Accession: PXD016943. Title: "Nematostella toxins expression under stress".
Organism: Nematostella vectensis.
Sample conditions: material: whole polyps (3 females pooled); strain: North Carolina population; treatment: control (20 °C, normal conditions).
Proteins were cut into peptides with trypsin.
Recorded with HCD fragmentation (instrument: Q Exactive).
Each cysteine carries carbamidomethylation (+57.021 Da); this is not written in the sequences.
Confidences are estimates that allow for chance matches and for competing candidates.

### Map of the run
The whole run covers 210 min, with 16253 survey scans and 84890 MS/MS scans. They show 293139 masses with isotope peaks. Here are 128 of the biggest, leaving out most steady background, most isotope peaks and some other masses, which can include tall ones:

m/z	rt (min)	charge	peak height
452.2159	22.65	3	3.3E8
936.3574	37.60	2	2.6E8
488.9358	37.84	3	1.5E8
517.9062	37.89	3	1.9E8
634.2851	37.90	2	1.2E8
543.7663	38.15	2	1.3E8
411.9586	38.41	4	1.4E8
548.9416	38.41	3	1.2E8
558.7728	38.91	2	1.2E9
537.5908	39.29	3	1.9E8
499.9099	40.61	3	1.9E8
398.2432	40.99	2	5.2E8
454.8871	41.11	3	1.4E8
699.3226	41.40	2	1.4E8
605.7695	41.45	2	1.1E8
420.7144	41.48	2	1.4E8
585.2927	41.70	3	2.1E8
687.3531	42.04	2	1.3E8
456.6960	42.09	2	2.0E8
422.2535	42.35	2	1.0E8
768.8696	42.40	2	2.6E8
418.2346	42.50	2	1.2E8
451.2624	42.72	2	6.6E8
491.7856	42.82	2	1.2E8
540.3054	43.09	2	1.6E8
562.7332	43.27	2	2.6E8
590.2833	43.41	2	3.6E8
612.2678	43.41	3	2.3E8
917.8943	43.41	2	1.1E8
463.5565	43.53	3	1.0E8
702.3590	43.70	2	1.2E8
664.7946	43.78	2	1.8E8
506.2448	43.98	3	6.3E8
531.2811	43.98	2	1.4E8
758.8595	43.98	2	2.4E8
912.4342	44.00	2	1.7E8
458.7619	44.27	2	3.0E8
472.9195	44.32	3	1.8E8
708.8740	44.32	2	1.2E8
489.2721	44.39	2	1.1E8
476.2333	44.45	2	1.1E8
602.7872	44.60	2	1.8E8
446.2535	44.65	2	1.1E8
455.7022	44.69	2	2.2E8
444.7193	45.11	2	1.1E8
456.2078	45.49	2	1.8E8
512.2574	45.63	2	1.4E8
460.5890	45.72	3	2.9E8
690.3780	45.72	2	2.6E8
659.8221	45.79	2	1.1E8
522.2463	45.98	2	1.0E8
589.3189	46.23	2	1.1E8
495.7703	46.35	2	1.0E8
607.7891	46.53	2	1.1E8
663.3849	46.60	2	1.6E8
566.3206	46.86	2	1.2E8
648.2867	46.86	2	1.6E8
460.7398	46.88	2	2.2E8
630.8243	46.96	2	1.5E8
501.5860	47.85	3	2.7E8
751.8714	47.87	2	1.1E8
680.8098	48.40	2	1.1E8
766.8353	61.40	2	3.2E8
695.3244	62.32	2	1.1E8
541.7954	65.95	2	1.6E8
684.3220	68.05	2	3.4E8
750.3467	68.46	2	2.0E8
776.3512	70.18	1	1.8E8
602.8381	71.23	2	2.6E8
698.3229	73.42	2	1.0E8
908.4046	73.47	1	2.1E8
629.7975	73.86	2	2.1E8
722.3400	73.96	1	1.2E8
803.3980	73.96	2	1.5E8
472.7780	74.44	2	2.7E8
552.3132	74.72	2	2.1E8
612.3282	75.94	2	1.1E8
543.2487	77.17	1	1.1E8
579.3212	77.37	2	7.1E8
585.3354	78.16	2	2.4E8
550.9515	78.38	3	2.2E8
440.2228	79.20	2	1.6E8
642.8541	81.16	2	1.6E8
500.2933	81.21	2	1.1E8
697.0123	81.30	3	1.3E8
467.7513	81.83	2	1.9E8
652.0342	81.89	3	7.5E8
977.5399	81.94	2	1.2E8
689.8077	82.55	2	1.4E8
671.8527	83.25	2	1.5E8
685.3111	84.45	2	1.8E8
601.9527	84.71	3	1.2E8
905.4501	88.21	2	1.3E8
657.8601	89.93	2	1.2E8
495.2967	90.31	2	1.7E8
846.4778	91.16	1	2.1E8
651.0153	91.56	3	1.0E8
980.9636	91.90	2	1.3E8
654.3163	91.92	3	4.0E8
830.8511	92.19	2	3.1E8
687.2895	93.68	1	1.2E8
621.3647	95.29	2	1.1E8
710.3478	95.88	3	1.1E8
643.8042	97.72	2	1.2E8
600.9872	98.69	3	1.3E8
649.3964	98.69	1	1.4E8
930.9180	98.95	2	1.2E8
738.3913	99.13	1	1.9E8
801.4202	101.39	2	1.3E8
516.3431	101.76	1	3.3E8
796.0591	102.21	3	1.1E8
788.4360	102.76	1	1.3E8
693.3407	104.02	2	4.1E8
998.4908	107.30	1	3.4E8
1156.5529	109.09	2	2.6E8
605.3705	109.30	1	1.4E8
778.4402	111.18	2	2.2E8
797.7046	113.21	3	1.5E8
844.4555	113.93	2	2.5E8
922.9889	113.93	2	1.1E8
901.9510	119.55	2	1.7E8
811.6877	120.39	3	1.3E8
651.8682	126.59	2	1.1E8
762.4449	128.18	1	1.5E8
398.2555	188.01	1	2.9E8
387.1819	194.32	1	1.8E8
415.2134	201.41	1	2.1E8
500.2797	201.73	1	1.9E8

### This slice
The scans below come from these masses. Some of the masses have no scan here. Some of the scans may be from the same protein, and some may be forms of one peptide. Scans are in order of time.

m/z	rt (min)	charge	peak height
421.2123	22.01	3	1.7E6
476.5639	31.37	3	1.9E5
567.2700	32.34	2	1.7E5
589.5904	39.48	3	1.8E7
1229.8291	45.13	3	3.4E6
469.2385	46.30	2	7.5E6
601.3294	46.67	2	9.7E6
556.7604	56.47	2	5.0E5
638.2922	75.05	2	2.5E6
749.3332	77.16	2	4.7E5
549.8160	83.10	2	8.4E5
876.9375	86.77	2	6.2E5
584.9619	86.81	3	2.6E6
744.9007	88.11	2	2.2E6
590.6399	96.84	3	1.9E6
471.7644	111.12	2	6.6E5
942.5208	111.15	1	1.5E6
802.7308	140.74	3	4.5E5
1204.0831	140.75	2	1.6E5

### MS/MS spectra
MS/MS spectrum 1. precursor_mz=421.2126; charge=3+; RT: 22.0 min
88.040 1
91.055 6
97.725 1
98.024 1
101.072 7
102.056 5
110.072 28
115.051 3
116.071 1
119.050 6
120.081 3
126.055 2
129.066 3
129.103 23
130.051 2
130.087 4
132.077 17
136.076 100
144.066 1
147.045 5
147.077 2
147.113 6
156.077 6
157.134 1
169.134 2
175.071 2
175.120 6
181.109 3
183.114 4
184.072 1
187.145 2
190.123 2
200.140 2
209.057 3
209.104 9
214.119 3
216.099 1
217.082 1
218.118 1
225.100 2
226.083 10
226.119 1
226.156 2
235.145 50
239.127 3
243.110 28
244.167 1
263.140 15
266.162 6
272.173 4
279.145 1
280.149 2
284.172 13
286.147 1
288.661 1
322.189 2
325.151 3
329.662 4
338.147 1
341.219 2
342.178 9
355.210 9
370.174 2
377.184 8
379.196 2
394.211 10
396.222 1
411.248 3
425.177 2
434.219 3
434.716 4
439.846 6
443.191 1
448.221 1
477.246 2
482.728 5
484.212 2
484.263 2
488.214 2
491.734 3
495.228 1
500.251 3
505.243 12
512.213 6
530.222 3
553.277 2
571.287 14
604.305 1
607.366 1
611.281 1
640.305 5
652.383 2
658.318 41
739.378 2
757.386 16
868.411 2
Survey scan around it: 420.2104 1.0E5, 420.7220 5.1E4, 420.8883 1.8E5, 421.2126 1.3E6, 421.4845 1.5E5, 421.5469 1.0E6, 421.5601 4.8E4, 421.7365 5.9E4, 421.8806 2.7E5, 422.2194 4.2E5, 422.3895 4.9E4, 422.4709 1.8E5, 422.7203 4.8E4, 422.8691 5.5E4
Fragment matches: 101.072: Imm-Q | 102.056: Imm-E | 110.072: Imm-H | 129.103: y1-H2O | 130.087: y1-NH3 | 136.076: Imm-Y | 147.077: int SS-CO | 147.113: y1 | 175.071: int SS | 181.109: int AH-CO | 209.104: int AH | 214.119: int VN | 217.082: int SE | 235.145: a2 | 243.110: int NQ | 263.140: b2 | 266.162: y2-H2O | 284.172: y2 | 286.147: y5²⁺ | 329.662: y6²⁺ | 338.147: int EAH | 342.178: int VNQ | 355.210: y3 | 377.184: b3 | 379.196: y7²⁺ | 425.177: int SEAH | 434.219: y8-H2O²⁺ | 434.716: y8-NH3²⁺ | 477.246: a4 | 488.214: b4-NH3 | 491.734: y9-NH3²⁺ | 500.251: y9²⁺ | 505.243: b4 | 553.277: y5-H2O | 571.287: y5 | 604.305: b5 | 640.305: y6-H2O | 658.318: y6 | 739.378: y7-H2O | 757.386: y7 | 868.411: y8-NH3
Call: YVNQVSSEAHK [firm]
Protein: Xaa-Pro dipeptidase (NEMVEDRAFT_v1g236342, A7RHF5)

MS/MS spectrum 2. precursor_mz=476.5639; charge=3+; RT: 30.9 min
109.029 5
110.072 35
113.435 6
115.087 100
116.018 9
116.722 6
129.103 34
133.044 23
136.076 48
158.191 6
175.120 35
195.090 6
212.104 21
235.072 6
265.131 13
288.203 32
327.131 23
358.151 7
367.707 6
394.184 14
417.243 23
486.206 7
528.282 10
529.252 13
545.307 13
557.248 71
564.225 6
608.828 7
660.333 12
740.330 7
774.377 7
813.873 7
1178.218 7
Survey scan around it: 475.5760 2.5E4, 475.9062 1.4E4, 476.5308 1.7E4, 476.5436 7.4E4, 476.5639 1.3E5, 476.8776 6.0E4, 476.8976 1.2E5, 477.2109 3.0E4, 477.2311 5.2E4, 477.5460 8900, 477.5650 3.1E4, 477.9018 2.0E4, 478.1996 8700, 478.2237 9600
Fragment matches: 110.072: Imm-H | 136.076: Imm-Y | 175.120: y1 | 195.090: int GH | 212.104: int PN | 288.203: y2 | 327.131: int PND | 358.151: b3 | 417.243: y3 | 486.206: b5 | 528.282: y4-NH3 | 529.252: a6 | 545.307: y4 | 557.248: b6 | 660.333: y5 | 774.377: y6
Call: YGHAGAPNDQEIR [firm]
Protein: Xaa-Pro dipeptidase (NEMVEDRAFT_v1g236342, A7RHF5)

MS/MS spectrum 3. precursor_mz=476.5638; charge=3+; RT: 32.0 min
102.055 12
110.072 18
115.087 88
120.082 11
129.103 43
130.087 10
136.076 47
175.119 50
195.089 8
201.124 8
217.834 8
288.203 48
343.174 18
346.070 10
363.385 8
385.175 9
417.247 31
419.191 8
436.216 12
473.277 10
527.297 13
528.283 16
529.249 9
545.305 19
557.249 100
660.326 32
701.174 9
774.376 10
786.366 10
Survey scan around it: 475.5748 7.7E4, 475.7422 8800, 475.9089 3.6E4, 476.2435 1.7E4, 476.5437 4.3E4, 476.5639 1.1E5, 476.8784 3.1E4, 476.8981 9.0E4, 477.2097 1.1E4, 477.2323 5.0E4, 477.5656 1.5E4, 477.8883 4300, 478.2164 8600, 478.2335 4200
Same precursor as scan 2. The peaks in common include that scan's b6, y1, y2, y3, y4, y5 and y6.
Fragment matches: 102.055: Imm-E | 110.072: Imm-H | 136.076: Imm-Y | 175.119: y1 | 195.089: int GH | 288.203: y2 | 417.247: y3 | 436.216: y7²⁺ | 527.297: y4-H2O | 528.283: y4-NH3 | 529.249: a6 | 545.305: y4 | 557.249: b6 | 660.326: y5 | 774.376: y6
Call: YGHAGAPNDQEIR [firm]
Protein: Xaa-Pro dipeptidase (NEMVEDRAFT_v1g236342, A7RHF5)

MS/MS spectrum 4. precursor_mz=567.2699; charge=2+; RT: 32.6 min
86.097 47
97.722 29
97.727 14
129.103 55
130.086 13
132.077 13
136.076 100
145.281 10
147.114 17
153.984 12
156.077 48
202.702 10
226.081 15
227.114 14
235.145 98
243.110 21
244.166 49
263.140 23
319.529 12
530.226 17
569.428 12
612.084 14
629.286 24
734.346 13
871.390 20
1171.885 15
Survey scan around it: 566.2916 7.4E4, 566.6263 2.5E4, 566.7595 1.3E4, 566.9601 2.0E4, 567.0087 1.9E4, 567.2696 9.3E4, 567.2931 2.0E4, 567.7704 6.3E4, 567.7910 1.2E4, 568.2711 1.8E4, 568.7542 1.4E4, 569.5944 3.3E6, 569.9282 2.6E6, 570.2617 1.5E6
Against scan 1, this peptide measures about 128.09 Da lighter. Recurring here: scan 1's b2. Moved by the same mass: that scan's y2 to 156.077 (y1 here), y3 to 227.114 (y2 here), y6 to 530.226 (y5 here), y7 to 629.286 (y6 here).
Fragment matches: 136.076: Imm-Y | 156.077: y1 | 227.114: y2 | 235.145: a2 | 243.110: int NQ | 263.140: b2 | 530.226: y5 | 629.286: y6 | 871.390: y8
Call: YVNQVSSEAH [firm]
Protein: Xaa-Pro dipeptidase (NEMVEDRAFT_v1g236342, A7RHF5)

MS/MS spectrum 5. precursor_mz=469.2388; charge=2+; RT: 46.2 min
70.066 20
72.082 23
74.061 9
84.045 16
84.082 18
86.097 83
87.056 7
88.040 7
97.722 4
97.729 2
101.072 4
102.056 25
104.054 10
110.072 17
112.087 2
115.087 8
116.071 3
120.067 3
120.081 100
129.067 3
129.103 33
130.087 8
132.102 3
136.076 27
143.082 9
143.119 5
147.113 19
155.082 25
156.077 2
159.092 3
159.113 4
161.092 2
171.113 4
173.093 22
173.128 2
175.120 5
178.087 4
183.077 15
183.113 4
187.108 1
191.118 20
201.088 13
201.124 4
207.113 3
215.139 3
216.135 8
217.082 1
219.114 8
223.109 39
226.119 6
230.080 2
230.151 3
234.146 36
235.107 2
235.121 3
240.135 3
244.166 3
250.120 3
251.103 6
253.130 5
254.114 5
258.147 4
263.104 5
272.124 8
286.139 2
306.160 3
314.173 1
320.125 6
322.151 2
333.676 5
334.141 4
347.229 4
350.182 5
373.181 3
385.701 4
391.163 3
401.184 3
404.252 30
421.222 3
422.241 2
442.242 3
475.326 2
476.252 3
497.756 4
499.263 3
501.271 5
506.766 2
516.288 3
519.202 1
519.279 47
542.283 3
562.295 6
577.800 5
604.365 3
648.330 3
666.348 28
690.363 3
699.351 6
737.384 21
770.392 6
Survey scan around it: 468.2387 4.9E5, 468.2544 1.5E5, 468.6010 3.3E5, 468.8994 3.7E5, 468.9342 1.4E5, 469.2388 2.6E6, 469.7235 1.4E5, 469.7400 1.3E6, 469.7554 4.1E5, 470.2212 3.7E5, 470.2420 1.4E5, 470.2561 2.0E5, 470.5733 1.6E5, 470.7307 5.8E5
Fragment matches: 84.045: Imm-E-H2O | 84.082: Imm-K-NH3 | 86.097: Imm-L/I | 88.040: Imm-D | 102.056: a1 | 115.087: int AA-CO | 120.081: Imm-F | 129.103: y1-H2O | 130.087: y1-NH3 | 143.082: int AA | 143.119: int GI-CO | 147.113: y1 | 171.113: int GI | 173.093: a2 | 173.128: int IS-CO | 183.077: b2-H2O | 183.113: int IS-H2O | 191.118: int AF-CO | 201.088: b2 | 201.124: int IS | 216.135: y2-H2O | 219.114: int AF | 234.146: y2 | 235.107: int FD-CO | 240.135: int GIS-H2O | 254.114: b3-H2O | 258.147: int GIS | 263.104: int FD | 272.124: b3 | 286.139: int DGI | 320.125: int FDG | 333.676: y6²⁺ | 334.141: int AFD | 347.229: y3 | 391.163: int AFDG | 401.184: b4-H2O | 404.252: y4 | 501.271: y5-H2O | 519.279: y5 | 666.348: y6 | 737.384: y7
Call: EAAFDGISK [firm]
Protein: Xaa-Pro dipeptidase (NEMVEDRAFT_v1g236342, A7RHF5)

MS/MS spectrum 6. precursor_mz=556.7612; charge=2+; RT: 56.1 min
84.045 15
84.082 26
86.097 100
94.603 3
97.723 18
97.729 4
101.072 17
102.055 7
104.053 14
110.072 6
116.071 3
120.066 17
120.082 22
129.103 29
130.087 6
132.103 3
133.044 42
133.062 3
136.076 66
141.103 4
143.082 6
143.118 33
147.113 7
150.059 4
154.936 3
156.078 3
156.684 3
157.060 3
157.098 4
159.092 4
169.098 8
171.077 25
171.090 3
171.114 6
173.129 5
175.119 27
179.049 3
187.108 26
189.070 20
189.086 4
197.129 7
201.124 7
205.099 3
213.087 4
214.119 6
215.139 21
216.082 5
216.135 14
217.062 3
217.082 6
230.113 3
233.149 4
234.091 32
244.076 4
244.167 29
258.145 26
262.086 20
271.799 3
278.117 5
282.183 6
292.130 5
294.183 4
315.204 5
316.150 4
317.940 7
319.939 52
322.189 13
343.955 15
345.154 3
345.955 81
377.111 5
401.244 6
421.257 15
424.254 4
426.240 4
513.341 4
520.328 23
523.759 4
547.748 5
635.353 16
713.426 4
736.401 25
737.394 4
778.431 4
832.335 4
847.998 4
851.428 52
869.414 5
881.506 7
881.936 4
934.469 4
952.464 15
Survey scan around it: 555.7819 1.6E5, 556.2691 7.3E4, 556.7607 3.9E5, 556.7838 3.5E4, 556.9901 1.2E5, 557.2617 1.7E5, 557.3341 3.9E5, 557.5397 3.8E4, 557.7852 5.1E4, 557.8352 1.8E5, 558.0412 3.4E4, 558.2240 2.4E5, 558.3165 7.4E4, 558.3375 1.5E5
Fragment matches: 120.082: Imm-F | 133.044: a1 | 175.119: y1 | 234.091: a2 | 244.076: b2-H2O | 262.086: b2 | 316.150: int TDV | 322.189: y2 | 377.111: b3 | 421.257: y3 | 520.328: y4 | 547.748: p-H2O²⁺ | 635.353: y5 | 736.401: y6 | 851.428: y7 | 934.469: y8-H2O
Call: CTDTDVVFR [firm]
Protein: Xaa-Pro dipeptidase (NEMVEDRAFT_v1g236342, A7RHF5)

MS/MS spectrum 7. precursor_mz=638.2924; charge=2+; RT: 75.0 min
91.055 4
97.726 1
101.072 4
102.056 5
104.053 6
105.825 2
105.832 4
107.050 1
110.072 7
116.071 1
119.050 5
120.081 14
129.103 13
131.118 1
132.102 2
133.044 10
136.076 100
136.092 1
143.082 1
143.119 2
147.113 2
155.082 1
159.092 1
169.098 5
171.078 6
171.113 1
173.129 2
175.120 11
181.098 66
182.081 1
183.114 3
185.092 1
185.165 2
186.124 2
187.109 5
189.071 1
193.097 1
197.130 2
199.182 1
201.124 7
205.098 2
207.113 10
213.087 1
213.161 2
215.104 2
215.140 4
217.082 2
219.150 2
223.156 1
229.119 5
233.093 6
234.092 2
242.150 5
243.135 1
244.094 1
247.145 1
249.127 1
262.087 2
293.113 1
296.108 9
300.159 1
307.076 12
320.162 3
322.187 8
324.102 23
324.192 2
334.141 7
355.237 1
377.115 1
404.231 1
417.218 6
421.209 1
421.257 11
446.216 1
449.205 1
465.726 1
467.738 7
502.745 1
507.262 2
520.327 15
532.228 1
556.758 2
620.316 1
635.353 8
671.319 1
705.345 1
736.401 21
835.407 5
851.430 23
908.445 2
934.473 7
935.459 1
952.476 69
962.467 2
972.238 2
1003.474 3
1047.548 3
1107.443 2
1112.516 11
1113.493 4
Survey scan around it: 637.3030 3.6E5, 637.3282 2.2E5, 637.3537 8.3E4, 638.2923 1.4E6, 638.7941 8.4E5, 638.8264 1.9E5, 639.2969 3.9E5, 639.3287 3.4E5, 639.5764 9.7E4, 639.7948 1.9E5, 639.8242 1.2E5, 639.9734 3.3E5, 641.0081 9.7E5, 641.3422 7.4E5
Compared with scan 6, this peptide measures about 163.06 Da heavier. Shared peaks include scan 6's y1, y2, y3, y4, y5, y6 and y7.
Fragment matches: 120.081: Imm-F | 133.044: Imm-C(cam) | 136.076: Imm-Y | 175.120: y1 | 187.109: int DV-CO | 215.104: int DV | 217.082: int TD | 219.150: int VF-CO | 234.092: int CT-CO | 247.145: int VF | 262.087: int CT | 296.108: a2 | 322.187: y2 | 324.102: b2 | 377.115: int CTD | 404.231: y3-NH3 | 421.257: y3 | 467.738: y8-H2O²⁺ | 520.327: y4 | 556.758: y9²⁺ | 635.353: y5 | 736.401: y6 | 851.430: y7 | 934.473: y8-H2O | 935.459: y8-NH3 | 952.476: y8 | 1112.516: y9
Call: YCTDTDVVFR [firm]
Protein: Xaa-Pro dipeptidase (NEMVEDRAFT_v1g236342, A7RHF5)

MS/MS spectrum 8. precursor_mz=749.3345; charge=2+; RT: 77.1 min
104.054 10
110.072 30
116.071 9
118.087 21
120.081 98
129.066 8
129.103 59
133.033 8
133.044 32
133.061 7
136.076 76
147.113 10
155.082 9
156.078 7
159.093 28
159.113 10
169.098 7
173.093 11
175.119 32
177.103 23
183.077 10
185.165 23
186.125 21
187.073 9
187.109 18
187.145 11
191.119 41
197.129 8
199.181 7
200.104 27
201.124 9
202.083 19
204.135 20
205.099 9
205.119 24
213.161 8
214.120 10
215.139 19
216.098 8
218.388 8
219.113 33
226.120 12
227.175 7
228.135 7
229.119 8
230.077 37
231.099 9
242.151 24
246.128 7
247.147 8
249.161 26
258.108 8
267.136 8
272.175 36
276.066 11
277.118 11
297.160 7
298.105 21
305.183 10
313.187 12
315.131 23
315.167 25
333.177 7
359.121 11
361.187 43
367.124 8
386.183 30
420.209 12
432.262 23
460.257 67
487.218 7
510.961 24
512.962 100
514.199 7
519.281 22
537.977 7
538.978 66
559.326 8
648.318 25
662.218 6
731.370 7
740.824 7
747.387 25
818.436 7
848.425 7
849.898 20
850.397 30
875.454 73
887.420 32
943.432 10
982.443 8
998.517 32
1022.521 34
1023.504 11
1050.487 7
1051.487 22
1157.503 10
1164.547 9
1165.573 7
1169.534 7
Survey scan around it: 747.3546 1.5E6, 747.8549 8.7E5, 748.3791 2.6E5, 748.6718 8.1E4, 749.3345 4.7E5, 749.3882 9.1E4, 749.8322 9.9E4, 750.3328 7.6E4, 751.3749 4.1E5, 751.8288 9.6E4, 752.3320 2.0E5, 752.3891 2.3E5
Fragment matches: 120.081: Imm-F | 129.103: y1-H2O | 133.044: Imm-C(cam) | 147.113: y1 | 173.093: a2 | 183.077: b2-H2O | 186.125: y2-H2O | 187.109: y2-NH3 | 204.135: y2 | 228.135: int GAV | 298.105: b3-H2O | 305.183: y3 | 420.209: y4 | 519.281: y5 | 648.318: y6 | 662.218: b6-H2O | 740.824: p-NH3²⁺ | 747.387: y7 | 818.436: y8 | 875.454: y9 | 1022.521: y10 | 1164.547: y11-H2O
Call: EADCFGAVEVDTGK [firm]
Protein: Xaa-Pro dipeptidase (NEMVEDRAFT_v1g236342, A7RHF5)

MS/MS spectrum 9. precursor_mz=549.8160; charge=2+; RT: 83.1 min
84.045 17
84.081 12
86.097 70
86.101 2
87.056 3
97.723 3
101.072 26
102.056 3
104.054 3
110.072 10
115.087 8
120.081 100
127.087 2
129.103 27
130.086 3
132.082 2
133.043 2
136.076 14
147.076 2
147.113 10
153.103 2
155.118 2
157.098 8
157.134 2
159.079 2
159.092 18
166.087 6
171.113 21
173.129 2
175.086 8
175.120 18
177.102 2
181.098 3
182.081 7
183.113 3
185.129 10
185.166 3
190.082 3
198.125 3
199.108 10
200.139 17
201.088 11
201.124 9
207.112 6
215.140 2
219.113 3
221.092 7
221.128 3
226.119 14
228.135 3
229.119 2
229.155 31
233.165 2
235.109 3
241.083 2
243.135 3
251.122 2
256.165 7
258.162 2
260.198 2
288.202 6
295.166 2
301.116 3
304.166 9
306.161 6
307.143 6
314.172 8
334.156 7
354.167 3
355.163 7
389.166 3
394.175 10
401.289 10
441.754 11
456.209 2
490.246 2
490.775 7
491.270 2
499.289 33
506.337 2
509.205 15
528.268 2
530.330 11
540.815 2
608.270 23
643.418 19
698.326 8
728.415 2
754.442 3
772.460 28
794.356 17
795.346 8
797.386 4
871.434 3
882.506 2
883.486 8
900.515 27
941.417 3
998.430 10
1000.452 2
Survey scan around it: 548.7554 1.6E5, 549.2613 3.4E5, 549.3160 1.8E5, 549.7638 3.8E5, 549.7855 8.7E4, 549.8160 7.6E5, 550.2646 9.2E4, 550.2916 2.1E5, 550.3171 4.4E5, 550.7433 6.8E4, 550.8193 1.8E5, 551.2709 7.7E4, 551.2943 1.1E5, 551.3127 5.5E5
Fragment matches: 84.045: Imm-E-H2O | 86.097: Imm-L/I | 101.072: Imm-Q | 102.056: Imm-E | 171.113: a2 | 175.120: y1 | 181.098: b2-H2O | 199.108: b2 | 288.202: y2 | 355.163: int PQE | 401.289: y3 | 441.754: y7-H2O²⁺ | 456.209: b4 | 490.775: y8-NH3²⁺ | 499.289: y8²⁺ | 530.330: y4 | 540.815: p-H2O²⁺ | 643.418: y5 | 698.326: b6 | 754.442: y6-H2O | 772.460: y6 | 882.506: y7-H2O | 883.486: y7-NH3 | 900.515: y7
Call: TPQELELLR [firm]
Protein: Xaa-Pro dipeptidase (NEMVEDRAFT_v1g236342, A7RHF5)
Apparently also in the isolation window: VGFWVDSCK (2+), giving 147.113: y1 | 157.098: b2 | 304.166: b3 | 307.143: y2 | 394.175: y3 | 490.246: b4 | 509.205: y4 | 608.270: y5 | 794.356: y6 | 941.417: y7

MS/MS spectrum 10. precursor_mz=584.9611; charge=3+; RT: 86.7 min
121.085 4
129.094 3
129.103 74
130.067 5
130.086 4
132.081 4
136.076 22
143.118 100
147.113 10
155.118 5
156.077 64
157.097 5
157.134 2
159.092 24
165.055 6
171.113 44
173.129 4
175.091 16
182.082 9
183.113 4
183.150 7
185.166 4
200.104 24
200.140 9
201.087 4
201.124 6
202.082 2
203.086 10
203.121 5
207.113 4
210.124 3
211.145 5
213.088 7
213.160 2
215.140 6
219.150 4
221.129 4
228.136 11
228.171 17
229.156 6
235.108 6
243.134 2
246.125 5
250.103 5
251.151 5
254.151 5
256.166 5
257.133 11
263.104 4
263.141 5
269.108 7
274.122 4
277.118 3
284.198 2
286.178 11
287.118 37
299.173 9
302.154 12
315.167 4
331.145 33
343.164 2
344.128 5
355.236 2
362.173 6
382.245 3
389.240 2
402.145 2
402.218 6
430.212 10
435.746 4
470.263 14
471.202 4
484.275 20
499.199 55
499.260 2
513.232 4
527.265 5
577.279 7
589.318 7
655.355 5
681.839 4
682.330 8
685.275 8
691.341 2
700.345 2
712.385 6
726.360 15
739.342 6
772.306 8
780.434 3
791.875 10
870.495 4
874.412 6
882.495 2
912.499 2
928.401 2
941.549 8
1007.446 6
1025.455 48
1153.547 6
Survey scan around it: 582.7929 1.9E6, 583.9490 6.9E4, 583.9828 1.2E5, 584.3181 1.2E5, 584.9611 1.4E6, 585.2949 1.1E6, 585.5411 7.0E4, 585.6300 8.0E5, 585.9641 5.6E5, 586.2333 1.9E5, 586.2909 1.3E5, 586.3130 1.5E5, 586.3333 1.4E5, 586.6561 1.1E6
Fragment matches: 129.103: int GV-CO | 143.118: a2 | 156.077: y1 | 157.097: int GV | 159.092: Imm-W | 171.113: b2 | 175.091: int MA-CO | 200.104: int AQ | 200.140: int QV-CO | 203.086: int MA | 213.088: int PD | 228.136: int QV | 228.171: int VK | 246.125: int SW-CO | 250.103: y4²⁺ | 254.151: int PGV | 269.108: y2-H2O | 274.122: int SW | 287.118: y2 | 299.173: int AQV | 302.154: b3 | 331.145: int MAQ | 344.128: int PDM | 382.245: int VKPG | 402.145: y3 | 430.212: int VMAQ | 499.199: y4 | 513.232: y9²⁺ | 527.265: int PGVSW | 577.279: y10²⁺ | 681.839: y12-H2O²⁺ | 682.330: y12-NH3²⁺ | 685.275: y5 | 726.360: y13²⁺ | 772.306: y6 | 791.875: y14²⁺ | 882.495: b9 | 928.401: y8 | 1007.446: y9-H2O | 1025.455: y9 | 1153.547: y10
Call: AVMAQVKPGVSWPDMH [firm]
Protein: Xaa-Pro dipeptidase (NEMVEDRAFT_v1g236342, A7RHF5)

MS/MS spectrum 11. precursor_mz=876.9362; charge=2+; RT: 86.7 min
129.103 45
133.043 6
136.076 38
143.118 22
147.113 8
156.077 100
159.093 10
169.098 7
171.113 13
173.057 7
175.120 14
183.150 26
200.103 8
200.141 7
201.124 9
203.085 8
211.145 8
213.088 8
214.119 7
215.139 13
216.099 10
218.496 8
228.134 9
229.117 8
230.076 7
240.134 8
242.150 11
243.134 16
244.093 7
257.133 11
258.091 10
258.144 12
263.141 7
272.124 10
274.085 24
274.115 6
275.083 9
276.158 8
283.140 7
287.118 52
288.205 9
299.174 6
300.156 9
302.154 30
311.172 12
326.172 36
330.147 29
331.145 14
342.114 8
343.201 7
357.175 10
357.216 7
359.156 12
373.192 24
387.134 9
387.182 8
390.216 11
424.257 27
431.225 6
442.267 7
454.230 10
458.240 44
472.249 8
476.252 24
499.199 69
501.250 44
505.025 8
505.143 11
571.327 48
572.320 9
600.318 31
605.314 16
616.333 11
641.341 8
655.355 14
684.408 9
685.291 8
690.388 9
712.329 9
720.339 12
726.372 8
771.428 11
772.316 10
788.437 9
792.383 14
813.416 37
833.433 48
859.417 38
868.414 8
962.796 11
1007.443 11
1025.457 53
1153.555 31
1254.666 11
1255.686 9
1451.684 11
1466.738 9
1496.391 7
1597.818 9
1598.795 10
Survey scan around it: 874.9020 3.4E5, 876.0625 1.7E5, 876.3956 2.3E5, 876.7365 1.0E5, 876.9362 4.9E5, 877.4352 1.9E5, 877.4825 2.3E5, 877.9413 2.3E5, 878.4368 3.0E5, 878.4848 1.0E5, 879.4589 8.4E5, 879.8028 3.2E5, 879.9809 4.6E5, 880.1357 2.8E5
Same neutral mass as scan 10, in a different charge state and at about the same time. Shared peaks include that scan's b3, y1, y2, y4, y6, y9, y10 and y13²⁺.
Fragment matches: 143.118: a2 | 156.077: y1 | 159.093: Imm-W | 171.113: b2 | 287.118: y2 | 299.174: int AQV | 302.154: b3 | 331.145: int MAQ | 373.192: b4 | 499.199: y4 | 501.250: b5 | 572.320: a6 | 600.318: b6 | 726.372: y13²⁺ | 772.316: y6 | 868.414: p-NH3²⁺ | 1007.443: y9-H2O | 1025.457: y9 | 1153.555: y10 | 1254.666: b12 | 1466.738: b14 | 1597.818: b15
Call: AVMAQVKPGVSWPDMH [firm]
Protein: Xaa-Pro dipeptidase (NEMVEDRAFT_v1g236342, A7RHF5)

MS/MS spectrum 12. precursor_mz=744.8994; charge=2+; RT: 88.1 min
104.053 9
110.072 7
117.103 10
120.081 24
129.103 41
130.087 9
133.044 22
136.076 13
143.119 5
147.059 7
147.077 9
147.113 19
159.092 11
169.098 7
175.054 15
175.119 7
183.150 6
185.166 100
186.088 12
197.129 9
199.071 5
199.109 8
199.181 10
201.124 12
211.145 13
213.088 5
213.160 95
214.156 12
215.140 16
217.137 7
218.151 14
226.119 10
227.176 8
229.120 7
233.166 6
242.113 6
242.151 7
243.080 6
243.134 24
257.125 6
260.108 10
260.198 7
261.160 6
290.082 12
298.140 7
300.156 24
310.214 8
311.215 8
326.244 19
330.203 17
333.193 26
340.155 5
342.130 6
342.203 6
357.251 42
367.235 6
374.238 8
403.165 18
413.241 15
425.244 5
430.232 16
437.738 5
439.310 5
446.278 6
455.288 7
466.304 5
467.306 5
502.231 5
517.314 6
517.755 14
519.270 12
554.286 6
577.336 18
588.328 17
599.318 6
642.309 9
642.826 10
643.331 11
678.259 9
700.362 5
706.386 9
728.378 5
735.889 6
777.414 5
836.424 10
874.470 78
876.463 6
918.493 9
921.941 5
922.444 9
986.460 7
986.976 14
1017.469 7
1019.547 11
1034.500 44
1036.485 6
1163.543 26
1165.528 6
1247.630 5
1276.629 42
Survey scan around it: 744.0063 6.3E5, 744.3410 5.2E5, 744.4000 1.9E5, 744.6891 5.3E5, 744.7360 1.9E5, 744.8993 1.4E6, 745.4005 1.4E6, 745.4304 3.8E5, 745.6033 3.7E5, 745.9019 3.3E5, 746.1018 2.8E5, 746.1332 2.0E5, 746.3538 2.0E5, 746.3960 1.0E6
Fragment matches: 129.103: y1-H2O | 130.087: y1-NH3 | 133.044: Imm-C(cam) | 136.076: Imm-Y | 147.113: y1 | 169.098: int PA | 183.150: int PL-CO | 185.166: a2 | 199.181: int IL-CO | 211.145: int PL | 213.160: b2 | 215.140: int LE-CO | 227.176: int IL | 243.134: int LE | 260.198: y2 | 290.082: int EC | 298.140: int PAE | 326.244: b3 | 357.251: y3 | 403.165: int LEC | 437.738: y8²⁺ | 455.288: b4 | 517.755: y9²⁺ | 577.336: y5 | 706.386: y6 | 735.889: p-H2O²⁺ | 777.414: y7 | 874.470: y8 | 1017.469: y9-NH3 | 1034.500: y9 | 1163.543: y10 | 1276.629: y11
Call: VILECPAEGYPLK [firm]
Protein: Ig-like domain-containing protein (NEMVEDRAFT_v1g215547, A7SPS5)

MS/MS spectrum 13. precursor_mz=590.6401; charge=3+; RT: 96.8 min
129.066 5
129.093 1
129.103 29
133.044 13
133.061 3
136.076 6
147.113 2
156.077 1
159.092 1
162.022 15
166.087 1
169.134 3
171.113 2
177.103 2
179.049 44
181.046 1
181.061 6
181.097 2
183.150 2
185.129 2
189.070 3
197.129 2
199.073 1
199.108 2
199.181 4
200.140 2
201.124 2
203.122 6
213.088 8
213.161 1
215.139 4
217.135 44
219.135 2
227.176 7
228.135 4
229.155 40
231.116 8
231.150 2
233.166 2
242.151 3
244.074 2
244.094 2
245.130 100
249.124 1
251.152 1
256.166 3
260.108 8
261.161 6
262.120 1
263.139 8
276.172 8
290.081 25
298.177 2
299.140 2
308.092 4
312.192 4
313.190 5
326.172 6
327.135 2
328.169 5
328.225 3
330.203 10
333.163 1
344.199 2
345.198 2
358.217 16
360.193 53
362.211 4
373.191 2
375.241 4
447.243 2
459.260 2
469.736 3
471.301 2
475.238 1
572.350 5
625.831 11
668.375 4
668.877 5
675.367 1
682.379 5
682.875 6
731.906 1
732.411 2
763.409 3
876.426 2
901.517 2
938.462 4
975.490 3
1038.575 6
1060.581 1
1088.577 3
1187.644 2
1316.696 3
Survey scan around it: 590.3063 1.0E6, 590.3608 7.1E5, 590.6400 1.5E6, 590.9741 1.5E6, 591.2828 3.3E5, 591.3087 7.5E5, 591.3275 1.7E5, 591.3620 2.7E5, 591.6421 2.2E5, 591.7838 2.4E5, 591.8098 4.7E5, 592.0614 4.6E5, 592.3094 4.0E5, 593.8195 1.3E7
Fragment matches: 133.044: Imm-C(cam) | 179.049: y1 | 276.172: b2 | 290.081: y2-H2O | 308.092: y2 | 358.217: b3-NH3 | 375.241: b3 | 625.831: b11²⁺ | 682.379: b12²⁺ | 682.875: b12²⁺ M+1 | 731.906: b13²⁺ | 901.517: b8 | 1038.575: b9
Call: FKVDNAILHPDIVEC [firm]
Protein: Xaa-Pro dipeptidase (NEMVEDRAFT_v1g236342, A7RHF5)

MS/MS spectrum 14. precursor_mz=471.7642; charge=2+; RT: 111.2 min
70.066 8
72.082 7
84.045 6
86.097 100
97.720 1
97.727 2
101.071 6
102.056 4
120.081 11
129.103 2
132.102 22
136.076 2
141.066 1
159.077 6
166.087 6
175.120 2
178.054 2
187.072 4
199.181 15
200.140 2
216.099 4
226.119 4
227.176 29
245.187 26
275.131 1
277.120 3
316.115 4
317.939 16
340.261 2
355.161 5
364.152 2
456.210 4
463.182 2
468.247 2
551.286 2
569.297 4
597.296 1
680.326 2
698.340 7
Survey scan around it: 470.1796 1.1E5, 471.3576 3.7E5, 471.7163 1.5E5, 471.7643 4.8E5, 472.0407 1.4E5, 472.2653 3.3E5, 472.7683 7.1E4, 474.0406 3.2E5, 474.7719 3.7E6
Relative to scan 9, the neutral mass is about 156.10 Da lighter. Shared peaks include that scan's b4 and b6. Moved by the same mass: that scan's y2 to 132.102 (y1 here), y3 to 245.187 (y2 here).
Fragment matches: 70.066: Imm-P | 84.045: Imm-E-H2O | 86.097: Imm-L/I | 101.071: Imm-Q | 102.056: Imm-E | 132.102: y1 | 226.119: int PQ | 227.176: y2-H2O | 245.187: y2 | 355.161: int PQE | 456.210: b4 | 468.247: int PQEL | 551.286: b5-H2O | 569.297: b5 | 680.326: b6-H2O | 698.340: b6
Call: TPQELELL [good]
Protein: Xaa-Pro dipeptidase (NEMVEDRAFT_v1g236342, A7RHF5)

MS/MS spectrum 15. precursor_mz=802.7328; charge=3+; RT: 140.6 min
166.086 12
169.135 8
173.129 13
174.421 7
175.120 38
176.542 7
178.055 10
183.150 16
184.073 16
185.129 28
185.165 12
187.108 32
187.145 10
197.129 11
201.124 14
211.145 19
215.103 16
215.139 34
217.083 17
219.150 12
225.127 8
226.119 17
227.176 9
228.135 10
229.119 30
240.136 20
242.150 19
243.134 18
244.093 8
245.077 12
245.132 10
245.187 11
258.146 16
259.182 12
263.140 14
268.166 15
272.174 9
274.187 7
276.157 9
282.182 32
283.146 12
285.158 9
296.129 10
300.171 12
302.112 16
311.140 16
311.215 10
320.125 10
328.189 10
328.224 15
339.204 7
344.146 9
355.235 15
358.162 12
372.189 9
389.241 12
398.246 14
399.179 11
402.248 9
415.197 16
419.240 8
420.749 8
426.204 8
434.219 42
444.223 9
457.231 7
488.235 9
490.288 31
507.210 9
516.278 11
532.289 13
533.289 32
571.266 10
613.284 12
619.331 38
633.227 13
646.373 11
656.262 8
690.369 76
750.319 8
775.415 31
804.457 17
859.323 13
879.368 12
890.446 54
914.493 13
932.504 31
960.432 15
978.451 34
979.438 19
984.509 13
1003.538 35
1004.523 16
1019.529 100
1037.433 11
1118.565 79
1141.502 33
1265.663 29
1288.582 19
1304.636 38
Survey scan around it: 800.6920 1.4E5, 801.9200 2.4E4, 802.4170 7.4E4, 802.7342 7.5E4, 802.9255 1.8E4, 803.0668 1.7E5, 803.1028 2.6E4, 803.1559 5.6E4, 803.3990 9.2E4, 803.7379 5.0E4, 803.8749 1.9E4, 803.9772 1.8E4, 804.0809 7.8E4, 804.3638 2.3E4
Fragment matches: 240.136: b2-H2O | 258.146: b2 | 276.157: y2 | 344.146: int VDE | 389.241: y3 | 490.288: y4 | 507.210: int DEVY | 571.266: b9²⁺ | 619.331: y5 | 690.369: y6 | 750.319: b6 | 879.368: b7 | 914.493: y8-H2O | 932.504: y8 | 960.432: b8-H2O | 978.451: b8 | 1019.529: y9 | 1141.502: b9 | 1265.663: y11 | 1288.582: b10
Call: EKYDVDEVYFVSEIAETLEK [firm]
Protein: Xaa-Pro dipeptidase (NEMVEDRAFT_v1g236342, A7RHF5)

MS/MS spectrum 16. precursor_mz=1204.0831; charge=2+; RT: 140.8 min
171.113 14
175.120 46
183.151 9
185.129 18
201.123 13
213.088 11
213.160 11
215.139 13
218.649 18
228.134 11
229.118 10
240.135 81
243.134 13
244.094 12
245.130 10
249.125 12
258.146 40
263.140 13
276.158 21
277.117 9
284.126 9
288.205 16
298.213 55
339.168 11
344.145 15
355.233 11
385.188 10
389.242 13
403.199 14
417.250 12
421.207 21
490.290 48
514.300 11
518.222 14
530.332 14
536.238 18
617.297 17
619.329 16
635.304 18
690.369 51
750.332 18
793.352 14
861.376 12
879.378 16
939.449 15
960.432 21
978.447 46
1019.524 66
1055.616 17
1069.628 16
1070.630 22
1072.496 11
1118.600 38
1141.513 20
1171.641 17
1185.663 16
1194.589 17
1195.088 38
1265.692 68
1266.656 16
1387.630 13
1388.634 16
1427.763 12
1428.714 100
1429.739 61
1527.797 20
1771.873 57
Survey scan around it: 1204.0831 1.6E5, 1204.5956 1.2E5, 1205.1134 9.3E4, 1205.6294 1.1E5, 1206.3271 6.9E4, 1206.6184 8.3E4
Fragment matches: 185.129: int IA | 201.123: int EV-CO | 215.139: int TL | 229.118: int EV | 240.135: b2-H2O | 243.134: int EI | 258.146: b2 | 263.140: int VY | 276.158: y2 | 344.145: int VDE | 389.242: y3 | 403.199: b3-H2O | 421.207: b3 | 490.290: y4 | 518.222: b4-H2O | 536.238: b4 | 617.297: b5-H2O | 619.329: y5 | 635.304: b5 | 690.369: y6 | 750.332: b6 | 793.352: b13-H2O²⁺ | 861.376: b7-H2O | 879.378: b7 | 960.432: b8-H2O | 978.447: b8 | 1019.524: y9 | 1118.600: y10 | 1141.513: b9 | 1194.589: p-H2O²⁺ | 1195.088: p-NH3²⁺ | 1387.630: b11 | 1388.634: b11 M+1 | 1428.714: y12 | 1527.797: y13 | 1771.873: y15
Call: EKYDVDEVYFVSEIAETLEK with an M+1 precursor [good]
Protein: Xaa-Pro dipeptidase (NEMVEDRAFT_v1g236342, A7RHF5)

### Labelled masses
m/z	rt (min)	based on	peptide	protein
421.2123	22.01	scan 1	YVNQVSSEAHK	Xaa-Pro dipeptidase (A7RHF5)
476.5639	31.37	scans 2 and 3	YGHAGAPNDQEIR	Xaa-Pro dipeptidase (A7RHF5)
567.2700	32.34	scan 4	YVNQVSSEAH	Xaa-Pro dipeptidase (A7RHF5)
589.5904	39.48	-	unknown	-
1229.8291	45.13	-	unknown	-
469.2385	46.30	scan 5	EAAFDGISK	Xaa-Pro dipeptidase (A7RHF5)
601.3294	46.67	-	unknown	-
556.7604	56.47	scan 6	CTDTDVVFR	Xaa-Pro dipeptidase (A7RHF5)
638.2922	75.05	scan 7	YCTDTDVVFR	Xaa-Pro dipeptidase (A7RHF5)
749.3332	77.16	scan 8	EADCFGAVEVDTGK	Xaa-Pro dipeptidase (A7RHF5)
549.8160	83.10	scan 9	TPQELELLR	Xaa-Pro dipeptidase (A7RHF5)
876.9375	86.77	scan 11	AVMAQVKPGVSWPDMH	Xaa-Pro dipeptidase (A7RHF5)
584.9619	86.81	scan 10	AVMAQVKPGVSWPDMH	Xaa-Pro dipeptidase (A7RHF5)
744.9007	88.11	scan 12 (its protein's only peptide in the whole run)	VILECPAEGYPLK	Ig-like domain-containing protein (A7SPS5) (rests on one peptide)
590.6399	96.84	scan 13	FKVDNAILHPDIVEC	Xaa-Pro dipeptidase (A7RHF5)
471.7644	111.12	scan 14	TPQELELL	Xaa-Pro dipeptidase (A7RHF5)
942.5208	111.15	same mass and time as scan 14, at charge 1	TPQELELL	Xaa-Pro dipeptidase (A7RHF5)
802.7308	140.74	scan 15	EKYDVDEVYFVSEIAETLEK	Xaa-Pro dipeptidase (A7RHF5)
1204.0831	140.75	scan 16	EKYDVDEVYFVSEIAETLEK with an M+1 precursor	Xaa-Pro dipeptidase (A7RHF5)

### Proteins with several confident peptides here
- Scans 1, 2, 3, 4, 5, 6, 7, 8, 9, 10, 11, 13, 14, 15 and 16: 12 peptides of Xaa-Pro dipeptidase (NEMVEDRAFT_v1g236342, A7RHF5). These scans cover residues 57-66, 79-92, 119-138, 160-183, 188-207, 256-268 and 315-330 of its 501 residues.